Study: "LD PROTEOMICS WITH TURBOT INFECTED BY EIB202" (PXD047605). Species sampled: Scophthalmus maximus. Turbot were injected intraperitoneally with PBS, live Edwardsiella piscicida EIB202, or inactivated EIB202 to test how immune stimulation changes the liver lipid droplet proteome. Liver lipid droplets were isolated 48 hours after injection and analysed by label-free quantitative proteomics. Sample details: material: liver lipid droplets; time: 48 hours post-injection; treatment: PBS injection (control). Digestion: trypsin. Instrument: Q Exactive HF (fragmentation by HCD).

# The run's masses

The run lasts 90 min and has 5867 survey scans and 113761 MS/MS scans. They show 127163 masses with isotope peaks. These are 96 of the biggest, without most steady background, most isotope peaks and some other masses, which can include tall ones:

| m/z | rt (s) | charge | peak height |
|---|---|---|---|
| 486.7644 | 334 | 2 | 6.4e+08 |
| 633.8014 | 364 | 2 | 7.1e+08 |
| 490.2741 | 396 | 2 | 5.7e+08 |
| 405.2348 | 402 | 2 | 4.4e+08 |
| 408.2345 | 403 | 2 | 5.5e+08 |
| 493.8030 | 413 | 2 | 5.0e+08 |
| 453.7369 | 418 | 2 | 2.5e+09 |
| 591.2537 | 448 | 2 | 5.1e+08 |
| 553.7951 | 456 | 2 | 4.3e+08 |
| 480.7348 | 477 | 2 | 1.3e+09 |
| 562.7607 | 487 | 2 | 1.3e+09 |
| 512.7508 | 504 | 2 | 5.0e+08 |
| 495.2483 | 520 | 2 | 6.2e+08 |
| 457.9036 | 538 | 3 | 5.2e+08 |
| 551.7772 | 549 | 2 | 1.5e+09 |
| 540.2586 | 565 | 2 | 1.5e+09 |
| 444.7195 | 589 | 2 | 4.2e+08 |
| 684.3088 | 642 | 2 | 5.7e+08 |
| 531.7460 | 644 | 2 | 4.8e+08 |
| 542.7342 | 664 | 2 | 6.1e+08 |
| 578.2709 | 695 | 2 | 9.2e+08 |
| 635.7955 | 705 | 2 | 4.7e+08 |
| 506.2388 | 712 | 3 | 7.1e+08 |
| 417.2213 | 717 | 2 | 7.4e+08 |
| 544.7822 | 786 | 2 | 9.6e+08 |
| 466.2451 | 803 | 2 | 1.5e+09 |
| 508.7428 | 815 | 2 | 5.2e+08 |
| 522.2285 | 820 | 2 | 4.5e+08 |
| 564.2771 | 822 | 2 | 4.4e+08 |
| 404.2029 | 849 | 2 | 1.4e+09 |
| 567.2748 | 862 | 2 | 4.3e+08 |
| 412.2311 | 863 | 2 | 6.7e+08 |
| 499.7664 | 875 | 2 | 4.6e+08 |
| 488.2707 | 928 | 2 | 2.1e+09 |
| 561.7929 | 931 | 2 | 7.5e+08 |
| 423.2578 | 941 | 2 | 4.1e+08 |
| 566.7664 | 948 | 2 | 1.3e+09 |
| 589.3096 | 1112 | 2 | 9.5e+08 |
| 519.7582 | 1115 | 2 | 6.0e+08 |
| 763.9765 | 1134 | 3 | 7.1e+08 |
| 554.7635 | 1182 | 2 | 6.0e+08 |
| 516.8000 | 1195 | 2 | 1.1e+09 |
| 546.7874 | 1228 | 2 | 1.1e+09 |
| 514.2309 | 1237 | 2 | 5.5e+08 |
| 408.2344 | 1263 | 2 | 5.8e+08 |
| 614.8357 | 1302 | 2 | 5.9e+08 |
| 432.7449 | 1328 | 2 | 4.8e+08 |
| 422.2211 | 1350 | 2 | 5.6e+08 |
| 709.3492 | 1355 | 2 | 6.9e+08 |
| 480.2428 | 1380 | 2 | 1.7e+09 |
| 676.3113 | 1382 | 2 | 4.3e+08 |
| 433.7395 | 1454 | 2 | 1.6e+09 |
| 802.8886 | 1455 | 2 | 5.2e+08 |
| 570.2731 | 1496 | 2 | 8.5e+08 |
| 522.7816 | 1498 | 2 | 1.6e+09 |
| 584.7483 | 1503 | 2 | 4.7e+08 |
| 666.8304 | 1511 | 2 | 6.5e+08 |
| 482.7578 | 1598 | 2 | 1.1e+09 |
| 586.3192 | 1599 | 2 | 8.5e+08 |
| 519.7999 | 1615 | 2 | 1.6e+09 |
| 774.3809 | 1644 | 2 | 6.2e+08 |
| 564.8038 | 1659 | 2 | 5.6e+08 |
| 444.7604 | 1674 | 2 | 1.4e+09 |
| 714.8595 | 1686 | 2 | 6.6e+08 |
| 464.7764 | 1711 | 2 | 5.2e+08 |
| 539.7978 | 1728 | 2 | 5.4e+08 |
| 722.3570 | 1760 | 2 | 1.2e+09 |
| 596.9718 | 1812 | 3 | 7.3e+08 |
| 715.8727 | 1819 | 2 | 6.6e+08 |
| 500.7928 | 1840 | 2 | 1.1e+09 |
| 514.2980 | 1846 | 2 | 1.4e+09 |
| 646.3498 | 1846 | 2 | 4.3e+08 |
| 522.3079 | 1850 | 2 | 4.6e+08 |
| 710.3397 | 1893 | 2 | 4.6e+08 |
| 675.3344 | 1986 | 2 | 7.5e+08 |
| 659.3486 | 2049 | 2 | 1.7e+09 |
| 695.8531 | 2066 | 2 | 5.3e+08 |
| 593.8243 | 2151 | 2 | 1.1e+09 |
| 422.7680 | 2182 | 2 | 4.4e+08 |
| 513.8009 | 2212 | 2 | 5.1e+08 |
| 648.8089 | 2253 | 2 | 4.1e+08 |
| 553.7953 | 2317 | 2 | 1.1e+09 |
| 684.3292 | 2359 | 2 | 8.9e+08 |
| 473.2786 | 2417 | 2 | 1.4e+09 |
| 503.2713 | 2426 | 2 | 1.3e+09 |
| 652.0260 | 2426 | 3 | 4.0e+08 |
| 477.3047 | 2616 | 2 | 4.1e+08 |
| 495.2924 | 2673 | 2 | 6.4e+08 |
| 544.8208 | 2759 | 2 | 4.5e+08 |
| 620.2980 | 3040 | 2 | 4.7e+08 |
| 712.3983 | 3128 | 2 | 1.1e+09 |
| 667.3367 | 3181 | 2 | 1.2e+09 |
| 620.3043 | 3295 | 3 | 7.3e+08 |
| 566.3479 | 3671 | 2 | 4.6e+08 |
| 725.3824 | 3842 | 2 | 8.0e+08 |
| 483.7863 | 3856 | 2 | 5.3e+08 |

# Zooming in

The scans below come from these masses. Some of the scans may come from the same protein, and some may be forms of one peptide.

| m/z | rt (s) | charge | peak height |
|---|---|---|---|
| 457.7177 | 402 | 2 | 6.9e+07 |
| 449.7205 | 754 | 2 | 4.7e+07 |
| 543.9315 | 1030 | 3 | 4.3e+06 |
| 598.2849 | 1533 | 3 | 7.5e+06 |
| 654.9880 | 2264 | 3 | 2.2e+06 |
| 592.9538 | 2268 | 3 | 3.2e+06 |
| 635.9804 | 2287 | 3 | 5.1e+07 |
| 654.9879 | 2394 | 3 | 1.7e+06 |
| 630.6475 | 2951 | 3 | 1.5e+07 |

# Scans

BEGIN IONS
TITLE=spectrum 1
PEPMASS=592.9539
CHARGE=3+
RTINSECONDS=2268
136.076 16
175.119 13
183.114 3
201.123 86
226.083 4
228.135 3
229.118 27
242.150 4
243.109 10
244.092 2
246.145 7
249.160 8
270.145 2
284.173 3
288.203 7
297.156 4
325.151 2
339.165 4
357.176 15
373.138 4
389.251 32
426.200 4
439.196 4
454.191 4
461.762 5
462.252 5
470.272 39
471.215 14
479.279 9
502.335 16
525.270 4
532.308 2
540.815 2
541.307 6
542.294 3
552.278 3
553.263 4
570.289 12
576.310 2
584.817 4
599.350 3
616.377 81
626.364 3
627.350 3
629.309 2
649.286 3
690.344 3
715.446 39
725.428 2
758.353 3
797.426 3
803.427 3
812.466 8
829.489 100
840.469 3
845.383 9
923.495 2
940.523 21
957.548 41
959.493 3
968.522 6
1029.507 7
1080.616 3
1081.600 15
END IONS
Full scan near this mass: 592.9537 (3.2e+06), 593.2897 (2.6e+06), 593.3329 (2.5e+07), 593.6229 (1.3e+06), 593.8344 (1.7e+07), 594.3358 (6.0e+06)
Labelled peaks:
136.076: imm(Y)
249.160: a2
284.173: y2
629.309: y5
649.286: b5
758.353: y6
845.383: y7
1029.507: y9
Top candidate: YLDQEVALSEDMVHK (70%)
Source protein: Reticulon (SMAX5B_017757, A0A2U9CEZ8), if the peptide is right

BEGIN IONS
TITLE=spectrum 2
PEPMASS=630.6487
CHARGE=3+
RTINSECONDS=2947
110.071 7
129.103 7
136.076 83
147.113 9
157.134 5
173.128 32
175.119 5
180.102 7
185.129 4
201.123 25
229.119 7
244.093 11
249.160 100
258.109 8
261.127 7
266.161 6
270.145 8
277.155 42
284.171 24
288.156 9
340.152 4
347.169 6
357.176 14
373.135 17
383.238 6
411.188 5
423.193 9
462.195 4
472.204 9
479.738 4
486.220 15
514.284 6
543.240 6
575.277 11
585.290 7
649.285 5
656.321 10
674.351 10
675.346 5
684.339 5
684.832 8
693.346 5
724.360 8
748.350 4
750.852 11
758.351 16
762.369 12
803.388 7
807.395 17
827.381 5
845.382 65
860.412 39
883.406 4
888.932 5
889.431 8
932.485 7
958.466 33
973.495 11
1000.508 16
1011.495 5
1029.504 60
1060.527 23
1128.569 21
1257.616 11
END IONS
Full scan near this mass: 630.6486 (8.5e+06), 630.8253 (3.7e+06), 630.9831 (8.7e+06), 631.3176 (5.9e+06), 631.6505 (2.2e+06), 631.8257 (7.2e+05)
Labelled peaks:
110.071: imm(H)
129.103: y1-H2O
136.076: imm(Y)
147.113: y1
157.134: int AL-CO
173.128: int LS-CO
185.129: int AL
201.123: int LS
229.119: int LD
244.093: int DQ
249.160: a2
258.109: int QE
266.161: y2-H2O
277.155: b2
284.171: y2
357.176: int LDQ
373.135: int DQE
383.238: y3
423.193: y7²⁺
472.204: int DQEV
479.738: y8²⁺
486.220: int LDQE
514.284: y4
684.339: y12-H2O²⁺
684.832: y12-NH3²⁺
693.346: y12²⁺
750.852: y13²⁺
758.351: y6
762.369: b6
807.395: y14²⁺
827.381: y7-H2O
845.382: y7
888.932: y15²⁺
889.431: y15²⁺ isotope
958.466: y8
1011.495: y9-H2O
1029.504: y9
1128.569: y10
1257.616: y11
Top candidate: LYLDQEVALSEDMVHK (99%)
Source protein: Reticulon (SMAX5B_017757, A0A2U9CEZ8)

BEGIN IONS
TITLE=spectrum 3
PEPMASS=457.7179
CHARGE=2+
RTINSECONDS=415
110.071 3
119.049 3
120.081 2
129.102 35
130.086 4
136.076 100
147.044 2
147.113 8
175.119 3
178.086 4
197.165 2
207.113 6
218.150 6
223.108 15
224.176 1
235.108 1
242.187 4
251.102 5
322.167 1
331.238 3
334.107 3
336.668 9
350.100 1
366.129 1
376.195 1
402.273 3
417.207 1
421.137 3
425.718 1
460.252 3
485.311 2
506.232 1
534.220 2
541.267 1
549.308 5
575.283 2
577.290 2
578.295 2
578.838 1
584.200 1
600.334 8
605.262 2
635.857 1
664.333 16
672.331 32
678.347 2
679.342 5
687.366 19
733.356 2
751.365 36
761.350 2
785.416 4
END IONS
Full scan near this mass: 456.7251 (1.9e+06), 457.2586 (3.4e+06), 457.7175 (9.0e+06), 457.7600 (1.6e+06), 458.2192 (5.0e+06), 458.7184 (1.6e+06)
Labelled peaks:
129.102: y1-H2O
130.086: y1-NH3
136.076: imm(Y)
147.113: y1
218.150: y2
223.108: a2
251.102: b2
331.238: y3
334.107: int DM[+15.9949]A
350.100: int SDM[+15.9949]
366.129: b3
402.273: y4
421.137: int SDM[+15.9949]A
425.718: prec-CH4SO²⁺
485.311: y5-CH4SO
549.308: y5
584.200: b5
600.334: y6-CH4SO
664.333: y6
687.366: y7-CH4SO
733.356: y7-H2O
751.365: y7
Top candidate: YSDM[+15.9949]ALAK (99%)
Source protein: Reticulon (SMAX5B_017757, A0A2U9CEZ8)

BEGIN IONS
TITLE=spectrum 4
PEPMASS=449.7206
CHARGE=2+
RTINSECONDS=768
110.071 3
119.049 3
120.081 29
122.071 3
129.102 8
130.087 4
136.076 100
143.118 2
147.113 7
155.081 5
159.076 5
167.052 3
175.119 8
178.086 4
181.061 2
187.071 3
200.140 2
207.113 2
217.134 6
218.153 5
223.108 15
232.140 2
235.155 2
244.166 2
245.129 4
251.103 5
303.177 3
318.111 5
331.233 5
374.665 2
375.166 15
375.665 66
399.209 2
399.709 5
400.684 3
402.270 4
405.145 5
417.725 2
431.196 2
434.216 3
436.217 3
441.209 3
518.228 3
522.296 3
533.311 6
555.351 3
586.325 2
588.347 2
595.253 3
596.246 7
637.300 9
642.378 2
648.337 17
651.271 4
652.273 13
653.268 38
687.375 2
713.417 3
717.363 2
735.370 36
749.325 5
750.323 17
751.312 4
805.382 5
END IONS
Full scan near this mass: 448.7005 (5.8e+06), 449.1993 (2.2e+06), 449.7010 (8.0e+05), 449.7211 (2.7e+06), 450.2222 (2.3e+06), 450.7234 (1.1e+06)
Compared with scan 3, this peptide measures about 15.99 Da lighter. Shared peaks include scan 3's b2, y1, y3 and y4. Shifted by that mass: scan 3's y5 to 533.311, y6 to 648.337, y7 to 735.370.
Labelled peaks:
129.102: y1-H2O
130.087: y1-NH3
136.076: imm(Y)
147.113: y1
200.140: y2-H2O
223.108: a2
251.103: b2
318.111: int DMA
331.233: y3
402.270: y4
405.145: int SDMA
431.196: int DMAL
441.209: prec-NH3²⁺
533.311: y5
648.337: y6
717.363: y7-H2O
735.370: y7
Top candidate: YSDMALAK (99%)
Source protein: Reticulon (SMAX5B_017757, A0A2U9CEZ8)

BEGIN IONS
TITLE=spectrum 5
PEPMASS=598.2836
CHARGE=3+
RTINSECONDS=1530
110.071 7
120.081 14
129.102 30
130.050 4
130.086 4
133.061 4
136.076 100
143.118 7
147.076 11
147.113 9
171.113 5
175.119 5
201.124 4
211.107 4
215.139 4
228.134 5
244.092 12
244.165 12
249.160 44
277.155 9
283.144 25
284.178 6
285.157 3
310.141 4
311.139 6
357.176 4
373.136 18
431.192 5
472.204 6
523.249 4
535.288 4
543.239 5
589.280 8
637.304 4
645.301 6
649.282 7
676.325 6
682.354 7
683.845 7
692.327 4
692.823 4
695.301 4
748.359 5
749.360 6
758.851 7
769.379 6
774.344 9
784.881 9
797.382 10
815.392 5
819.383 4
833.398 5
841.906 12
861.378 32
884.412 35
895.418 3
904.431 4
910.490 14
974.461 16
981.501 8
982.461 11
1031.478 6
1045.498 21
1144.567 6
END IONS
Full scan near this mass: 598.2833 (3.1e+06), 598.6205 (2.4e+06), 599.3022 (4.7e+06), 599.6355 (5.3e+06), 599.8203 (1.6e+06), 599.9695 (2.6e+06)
Compared with scan 2, the neutral mass is about 97.10 Da lighter. Shared peaks include scan 2's y1. Moved by the same mass, divided by the ion's charge: scan 2's y8 to 861.378 (y7 here), y8²⁺ to 431.192 (y7²⁺ here), y14²⁺ to 758.851 (y13²⁺ here).
Labelled peaks:
110.071: imm(H)
129.102: y1-H2O
130.086: y1-NH3
136.076: imm(Y)
143.118: int VA-CO
147.113: y1
171.113: int VA
201.124: int LS
244.092: int DQ
249.160: a2
277.155: b2
357.176: int LDQ
373.136: int DQE
431.192: y7²⁺
472.204: int DQEV
523.249: y9²⁺
637.304: y11²⁺
645.301: y5
649.282: b5
692.327: y12-H2O²⁺
692.823: y12-NH3²⁺
758.851: y13²⁺
774.344: y6
797.382: y7-CH4SO
815.392: y14²⁺
819.383: b7
861.378: y7
974.461: y8
981.501: y9-CH4SO
1045.498: y9
1144.567: y10
Top candidate: YLDQEVALSEDM[+15.9949]VHK (99%)
Source protein: Reticulon (SMAX5B_017757, A0A2U9CEZ8)

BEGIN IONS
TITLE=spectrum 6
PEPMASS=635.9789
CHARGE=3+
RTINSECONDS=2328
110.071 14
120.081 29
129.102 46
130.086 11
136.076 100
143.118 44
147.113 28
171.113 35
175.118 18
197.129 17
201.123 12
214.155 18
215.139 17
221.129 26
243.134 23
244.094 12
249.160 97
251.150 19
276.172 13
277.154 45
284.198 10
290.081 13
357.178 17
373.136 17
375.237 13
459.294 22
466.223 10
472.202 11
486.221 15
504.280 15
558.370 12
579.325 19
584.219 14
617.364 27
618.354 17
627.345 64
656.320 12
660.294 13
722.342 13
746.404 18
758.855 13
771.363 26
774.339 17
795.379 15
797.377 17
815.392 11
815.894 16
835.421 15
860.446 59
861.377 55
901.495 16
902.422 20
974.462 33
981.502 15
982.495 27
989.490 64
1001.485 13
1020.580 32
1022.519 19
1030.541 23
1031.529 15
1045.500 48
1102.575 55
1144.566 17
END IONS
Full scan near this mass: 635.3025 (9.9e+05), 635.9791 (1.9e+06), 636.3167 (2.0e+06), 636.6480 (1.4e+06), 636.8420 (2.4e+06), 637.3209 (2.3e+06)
Compared with scan 2, this peptide measures about 15.99 Da heavier. Recurring here: that scan's b2 and y1. Moved by the same mass: scan 2's y6 to 774.339, y7 to 861.377, y8 to 974.462, y9 to 1045.500, y10 to 1144.566.
Labelled peaks:
110.071: imm(H)
129.102: y1-H2O
130.086: y1-NH3
136.076: imm(Y)
147.113: y1
249.160: a2
277.154: b2
357.178: int LDQ
373.136: int DQE
472.202: int DQEV
486.221: int LDQE
758.855: y13²⁺
774.339: y6
797.377: y7-CH4SO
815.392: y14²⁺
815.894: y14²⁺ isotope
861.377: y7
974.462: y8
981.502: y9-CH4SO
1045.500: y9
1144.566: y10
Top candidate: LYLDQEVALSEDM[+15.9949]VHK (99%)
Source protein: Reticulon (SMAX5B_017757, A0A2U9CEZ8)
Likely also present: AVLENELESIR, charge 2, m/z 636.84; its peaks: b2 171.113, y1 175.118, b3 284.198, y3 375.237, y4 504.280, y5 617.364, b6 656.320, y6 746.404, y7 860.446, y8 989.490, y9 1102.575

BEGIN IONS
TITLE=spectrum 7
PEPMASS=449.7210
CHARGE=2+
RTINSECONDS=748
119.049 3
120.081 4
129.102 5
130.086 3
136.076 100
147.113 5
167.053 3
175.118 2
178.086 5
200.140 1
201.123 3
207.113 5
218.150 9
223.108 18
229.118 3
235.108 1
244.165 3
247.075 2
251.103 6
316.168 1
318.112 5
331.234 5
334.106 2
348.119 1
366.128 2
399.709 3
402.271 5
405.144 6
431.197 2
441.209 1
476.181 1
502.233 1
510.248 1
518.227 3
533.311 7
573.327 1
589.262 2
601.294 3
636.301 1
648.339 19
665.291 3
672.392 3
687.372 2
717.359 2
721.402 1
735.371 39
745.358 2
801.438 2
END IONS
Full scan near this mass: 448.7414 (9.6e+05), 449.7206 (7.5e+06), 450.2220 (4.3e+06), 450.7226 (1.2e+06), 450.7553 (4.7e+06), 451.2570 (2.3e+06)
Same precursor as scan 4 and at about the same time. Recurring here: scan 4's b2, y1, y3, y4, y5, y6 and y7.
Labelled peaks:
129.102: y1-H2O
130.086: y1-NH3
136.076: imm(Y)
147.113: y1
200.140: y2-H2O
201.123: y2-NH3
218.150: y2
223.108: a2
247.075: int DM
251.103: b2
316.168: int MAL
318.112: int DMA
331.234: y3
334.106: int SDM
348.119: b3-H2O
366.128: b3
402.271: y4
405.144: int SDMA
431.197: int DMAL
441.209: prec-NH3²⁺
533.311: y5
648.339: y6
717.359: y7-H2O
735.371: y7
Top candidate: YSDMALAK (99%)
Source protein: Reticulon (SMAX5B_017757, A0A2U9CEZ8)

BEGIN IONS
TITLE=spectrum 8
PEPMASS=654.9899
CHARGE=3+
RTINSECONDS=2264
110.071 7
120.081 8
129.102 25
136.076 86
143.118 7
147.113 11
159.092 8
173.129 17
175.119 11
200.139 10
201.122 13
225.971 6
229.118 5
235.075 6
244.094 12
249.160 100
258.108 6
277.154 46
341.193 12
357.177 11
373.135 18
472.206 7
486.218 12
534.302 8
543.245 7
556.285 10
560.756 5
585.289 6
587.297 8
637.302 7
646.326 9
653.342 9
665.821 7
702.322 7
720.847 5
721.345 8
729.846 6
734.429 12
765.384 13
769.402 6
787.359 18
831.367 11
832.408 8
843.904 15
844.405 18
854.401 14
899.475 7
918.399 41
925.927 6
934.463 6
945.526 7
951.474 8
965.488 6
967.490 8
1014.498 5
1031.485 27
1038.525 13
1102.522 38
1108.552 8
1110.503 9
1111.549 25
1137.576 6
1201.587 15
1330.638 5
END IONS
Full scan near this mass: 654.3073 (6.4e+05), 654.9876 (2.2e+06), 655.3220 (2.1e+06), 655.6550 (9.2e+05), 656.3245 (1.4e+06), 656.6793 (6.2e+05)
Against scan 6, the neutral mass is about 57.03 Da heavier. Recurring here: scan 6's b2 and y1. Moved by the same mass: that scan's y6 to 831.367, y7 to 918.399, y8 to 1031.485, y9 to 1102.522, y10 to 1201.587.
Labelled peaks:
110.071: imm(H)
129.102: y1-H2O
136.076: imm(Y)
147.113: y1
173.129: int LS-CO
201.122: int LS
229.118: int LD
244.094: int DQ
249.160: a2
258.108: int QE
277.154: b2
341.193: y2
357.177: int LDQ
373.135: int DQE
472.206: int DQEV
486.218: int LDQE
543.245: y9-NH3²⁺
587.297: y4
665.821: y11²⁺
702.322: y5
720.847: y12-H2O²⁺
721.345: y12-H2O²⁺ isotope
729.846: y12²⁺
787.359: y13²⁺
831.367: y6
843.904: y14²⁺
844.405: b7-NH3
854.401: y7-CH4SO
918.399: y7
967.490: y8-CH4SO
1031.485: y8
1038.525: y9-CH4SO
1102.522: y9
1201.587: y10
1330.638: y11
Top candidate: LYLDQEVALSEDM[+15.9949]VH[+57.0215]K (90%)
Source protein: Reticulon (SMAX5B_017757, A0A2U9CEZ8)

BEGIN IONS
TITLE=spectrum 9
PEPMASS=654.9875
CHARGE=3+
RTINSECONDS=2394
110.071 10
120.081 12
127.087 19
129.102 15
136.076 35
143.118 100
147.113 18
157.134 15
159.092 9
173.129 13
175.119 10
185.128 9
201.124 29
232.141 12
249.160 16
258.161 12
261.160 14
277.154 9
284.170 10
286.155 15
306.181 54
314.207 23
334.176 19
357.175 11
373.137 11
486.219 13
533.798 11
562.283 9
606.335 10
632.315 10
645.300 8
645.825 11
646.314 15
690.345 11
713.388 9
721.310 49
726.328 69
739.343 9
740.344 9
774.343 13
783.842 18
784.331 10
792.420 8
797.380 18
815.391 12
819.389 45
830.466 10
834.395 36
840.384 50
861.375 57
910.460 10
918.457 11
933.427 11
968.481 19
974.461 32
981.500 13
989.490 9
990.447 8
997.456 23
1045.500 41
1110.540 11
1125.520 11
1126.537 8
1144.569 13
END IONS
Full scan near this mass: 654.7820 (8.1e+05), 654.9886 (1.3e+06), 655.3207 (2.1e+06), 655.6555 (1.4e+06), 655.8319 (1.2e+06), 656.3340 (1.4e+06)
Compared with scan 6, this peptide measures about 57.03 Da heavier. Shared peaks include scan 6's y1, y6, y7, y8, y9, y10 and y14²⁺. Moved by the same mass: scan 6's b2 to 334.176.
Labelled peaks:
110.071: imm(H)
129.102: y1-H2O
136.076: imm(Y)
143.118: a1
147.113: y1
157.134: int AL-CO
173.129: int LS-CO
185.128: int AL
201.124: int LS
249.160: int YL-CO
277.154: int YL
284.170: y2
306.181: a2
334.176: b2
357.175: int LDQ
373.137: int DQE
486.219: int LDQE
562.283: b4
645.300: y5
690.345: b5
774.343: y6
797.380: y7-CH4SO
815.391: y14²⁺
819.389: b6
861.375: y7
910.460: y8-CH4SO
918.457: b7
974.461: y8
981.500: y9-CH4SO
989.490: b8
1045.500: y9
1144.569: y10
Top candidate: [+57.0215]-LYLDQEVALSEDM[+15.9949]VHK (70%)
Source protein: Reticulon (SMAX5B_017757, A0A2U9CEZ8), if the peptide is right

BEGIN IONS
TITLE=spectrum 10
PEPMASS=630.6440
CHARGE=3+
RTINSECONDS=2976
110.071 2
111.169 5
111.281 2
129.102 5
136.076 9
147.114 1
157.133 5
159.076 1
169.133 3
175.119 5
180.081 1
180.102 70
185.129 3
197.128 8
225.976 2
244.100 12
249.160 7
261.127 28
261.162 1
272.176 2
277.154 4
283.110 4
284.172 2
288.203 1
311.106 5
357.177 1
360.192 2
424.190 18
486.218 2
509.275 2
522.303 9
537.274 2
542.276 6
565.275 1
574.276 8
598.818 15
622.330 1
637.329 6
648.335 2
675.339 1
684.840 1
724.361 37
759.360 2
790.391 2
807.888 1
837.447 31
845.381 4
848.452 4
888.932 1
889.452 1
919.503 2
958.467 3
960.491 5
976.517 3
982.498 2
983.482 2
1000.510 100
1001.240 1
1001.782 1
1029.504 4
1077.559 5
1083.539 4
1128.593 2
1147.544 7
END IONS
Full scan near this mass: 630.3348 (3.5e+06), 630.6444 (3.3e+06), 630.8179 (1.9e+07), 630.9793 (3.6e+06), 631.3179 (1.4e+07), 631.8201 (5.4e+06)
Same precursor as scan 2 and at about the same time. Shared peaks include scan 2's b2, y1, y2, y7, y8, y9, y10 and y15²⁺.
Labelled peaks:
110.071: imm(H)
129.102: y1-H2O
136.076: imm(Y)
147.114: y1
249.160: a2
277.154: b2
284.172: y2
684.840: y12-NH3²⁺
845.381: y7
888.932: y15²⁺
958.467: y8
1029.504: y9
1128.593: y10
Top candidate: LYLDQEVALSEDMVHK (90%)
Source protein: Reticulon (SMAX5B_017757, A0A2U9CEZ8)
Likely also present: IM[+15.9949]YLSDSFLR, charge 2, m/z 630.82; its peaks: y1 175.119, b2 261.127, y2 288.203, b3 424.190, y4 522.303, b4 537.274, y5 637.329, y6 724.361, y7 837.447, y8 1000.510, y9 1147.544

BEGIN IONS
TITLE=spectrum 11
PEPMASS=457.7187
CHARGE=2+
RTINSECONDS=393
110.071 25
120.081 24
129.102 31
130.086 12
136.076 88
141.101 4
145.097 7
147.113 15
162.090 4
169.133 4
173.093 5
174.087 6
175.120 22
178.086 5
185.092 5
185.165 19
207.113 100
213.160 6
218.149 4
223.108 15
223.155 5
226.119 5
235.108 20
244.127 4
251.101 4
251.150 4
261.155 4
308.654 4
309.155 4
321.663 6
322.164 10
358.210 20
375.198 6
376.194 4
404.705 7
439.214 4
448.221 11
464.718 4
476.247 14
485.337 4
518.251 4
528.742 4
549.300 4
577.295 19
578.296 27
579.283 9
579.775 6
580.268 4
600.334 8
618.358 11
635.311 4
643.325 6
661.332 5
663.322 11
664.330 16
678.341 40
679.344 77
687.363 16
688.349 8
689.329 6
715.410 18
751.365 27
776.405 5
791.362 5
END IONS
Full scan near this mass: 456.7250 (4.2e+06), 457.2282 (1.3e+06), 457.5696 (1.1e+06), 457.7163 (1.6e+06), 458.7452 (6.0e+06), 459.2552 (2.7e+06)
The same precursor as scan 3 and at about the same time. Shared peaks include that scan's b2, y1, y2, y5, y6 and y7.
Labelled peaks:
129.102: y1-H2O
130.086: y1-NH3
136.076: imm(Y)
147.113: y1
218.149: y2
223.108: a2
251.101: b2
549.300: y5
600.334: y6-CH4SO
664.330: y6
687.363: y7-CH4SO
751.365: y7
Top candidate: YSDM[+15.9949]ALAK (99%)
Source protein: Reticulon (SMAX5B_017757, A0A2U9CEZ8)

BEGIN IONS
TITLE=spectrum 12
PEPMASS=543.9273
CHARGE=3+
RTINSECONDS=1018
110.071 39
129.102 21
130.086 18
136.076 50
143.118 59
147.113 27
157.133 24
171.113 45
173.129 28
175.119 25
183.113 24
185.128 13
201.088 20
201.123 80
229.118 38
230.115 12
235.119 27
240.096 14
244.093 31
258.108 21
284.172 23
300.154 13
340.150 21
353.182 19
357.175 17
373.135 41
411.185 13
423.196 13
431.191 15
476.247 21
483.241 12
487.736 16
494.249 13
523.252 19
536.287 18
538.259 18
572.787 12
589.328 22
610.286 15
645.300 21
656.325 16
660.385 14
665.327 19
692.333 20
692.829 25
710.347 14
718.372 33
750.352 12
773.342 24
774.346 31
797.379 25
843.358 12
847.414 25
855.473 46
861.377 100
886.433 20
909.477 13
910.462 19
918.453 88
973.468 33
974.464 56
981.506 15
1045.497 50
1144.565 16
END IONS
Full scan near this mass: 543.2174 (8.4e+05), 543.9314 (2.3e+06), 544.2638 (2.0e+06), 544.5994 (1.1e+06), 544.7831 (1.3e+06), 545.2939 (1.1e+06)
Against scan 5, the neutral mass is about 163.07 Da lighter. The peaks in common include scan 5's y5, y6, y7, y7²⁺, y8, y9, y9²⁺ and y10. Shifted by that mass: scan 5's b7 to 656.325 (b6 here).
Labelled peaks:
110.071: imm(H)
129.102: y1-H2O
130.086: y1-NH3
143.118: int VA-CO
147.113: y1
157.133: int AL-CO
171.113: int VA
185.128: int AL
201.123: a2
229.118: b2
230.115: int QE-CO
240.096: int QE-H2O
244.093: int DQ
258.108: int QE
284.172: y2
300.154: int EVA
340.150: b3-NH3
357.175: b3
373.135: int DQE
431.191: y7²⁺
487.736: y8²⁺
523.252: y9²⁺
538.259: prec-NH3³⁺
572.787: y10²⁺
645.300: y5
656.325: b6
692.333: y12-H2O²⁺
692.829: y12-NH3²⁺
710.347: y6-CH4SO
774.346: y6
797.379: y7-CH4SO
843.358: y7-H2O
861.377: y7
910.462: y8-CH4SO
974.464: y8
1045.497: y9
1144.565: y10
Top candidate: LDQEVALSEDM[+15.9949]VHK (90%)
Source protein: Reticulon (SMAX5B_017757, A0A2U9CEZ8)

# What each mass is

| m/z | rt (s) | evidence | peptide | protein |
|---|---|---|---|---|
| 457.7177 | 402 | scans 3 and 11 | YSDM[+15.9949]ALAK | Reticulon (A0A2U9CEZ8) |
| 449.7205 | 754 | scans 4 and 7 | YSDMALAK | Reticulon (A0A2U9CEZ8) |
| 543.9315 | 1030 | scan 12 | LDQEVALSEDM[+15.9949]VHK | Reticulon (A0A2U9CEZ8) |
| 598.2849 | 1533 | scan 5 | YLDQEVALSEDM[+15.9949]VHK | Reticulon (A0A2U9CEZ8) |
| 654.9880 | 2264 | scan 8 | LYLDQEVALSEDM[+15.9949]VH[+57.0215]K | Reticulon (A0A2U9CEZ8) |
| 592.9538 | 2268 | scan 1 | YLDQEVALSEDMVHK (uncertain) | Reticulon (A0A2U9CEZ8), if the peptide is right |
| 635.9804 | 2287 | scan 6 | LYLDQEVALSEDM[+15.9949]VHK | Reticulon (A0A2U9CEZ8) |
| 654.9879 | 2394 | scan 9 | [+57.0215]-LYLDQEVALSEDM[+15.9949]VHK (uncertain) | Reticulon (A0A2U9CEZ8), if the peptide is right |
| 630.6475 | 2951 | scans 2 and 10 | LYLDQEVALSEDMVHK | Reticulon (A0A2U9CEZ8) |

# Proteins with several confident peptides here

- Scans 2, 3, 4, 5, 6, 7, 8, 10, 11 and 12: 4 peptides of Reticulon (SMAX5B_017757, A0A2U9CEZ8). These scans cover residues 255-278 of its 372 residues. Scans 1 and 9 may belong here too.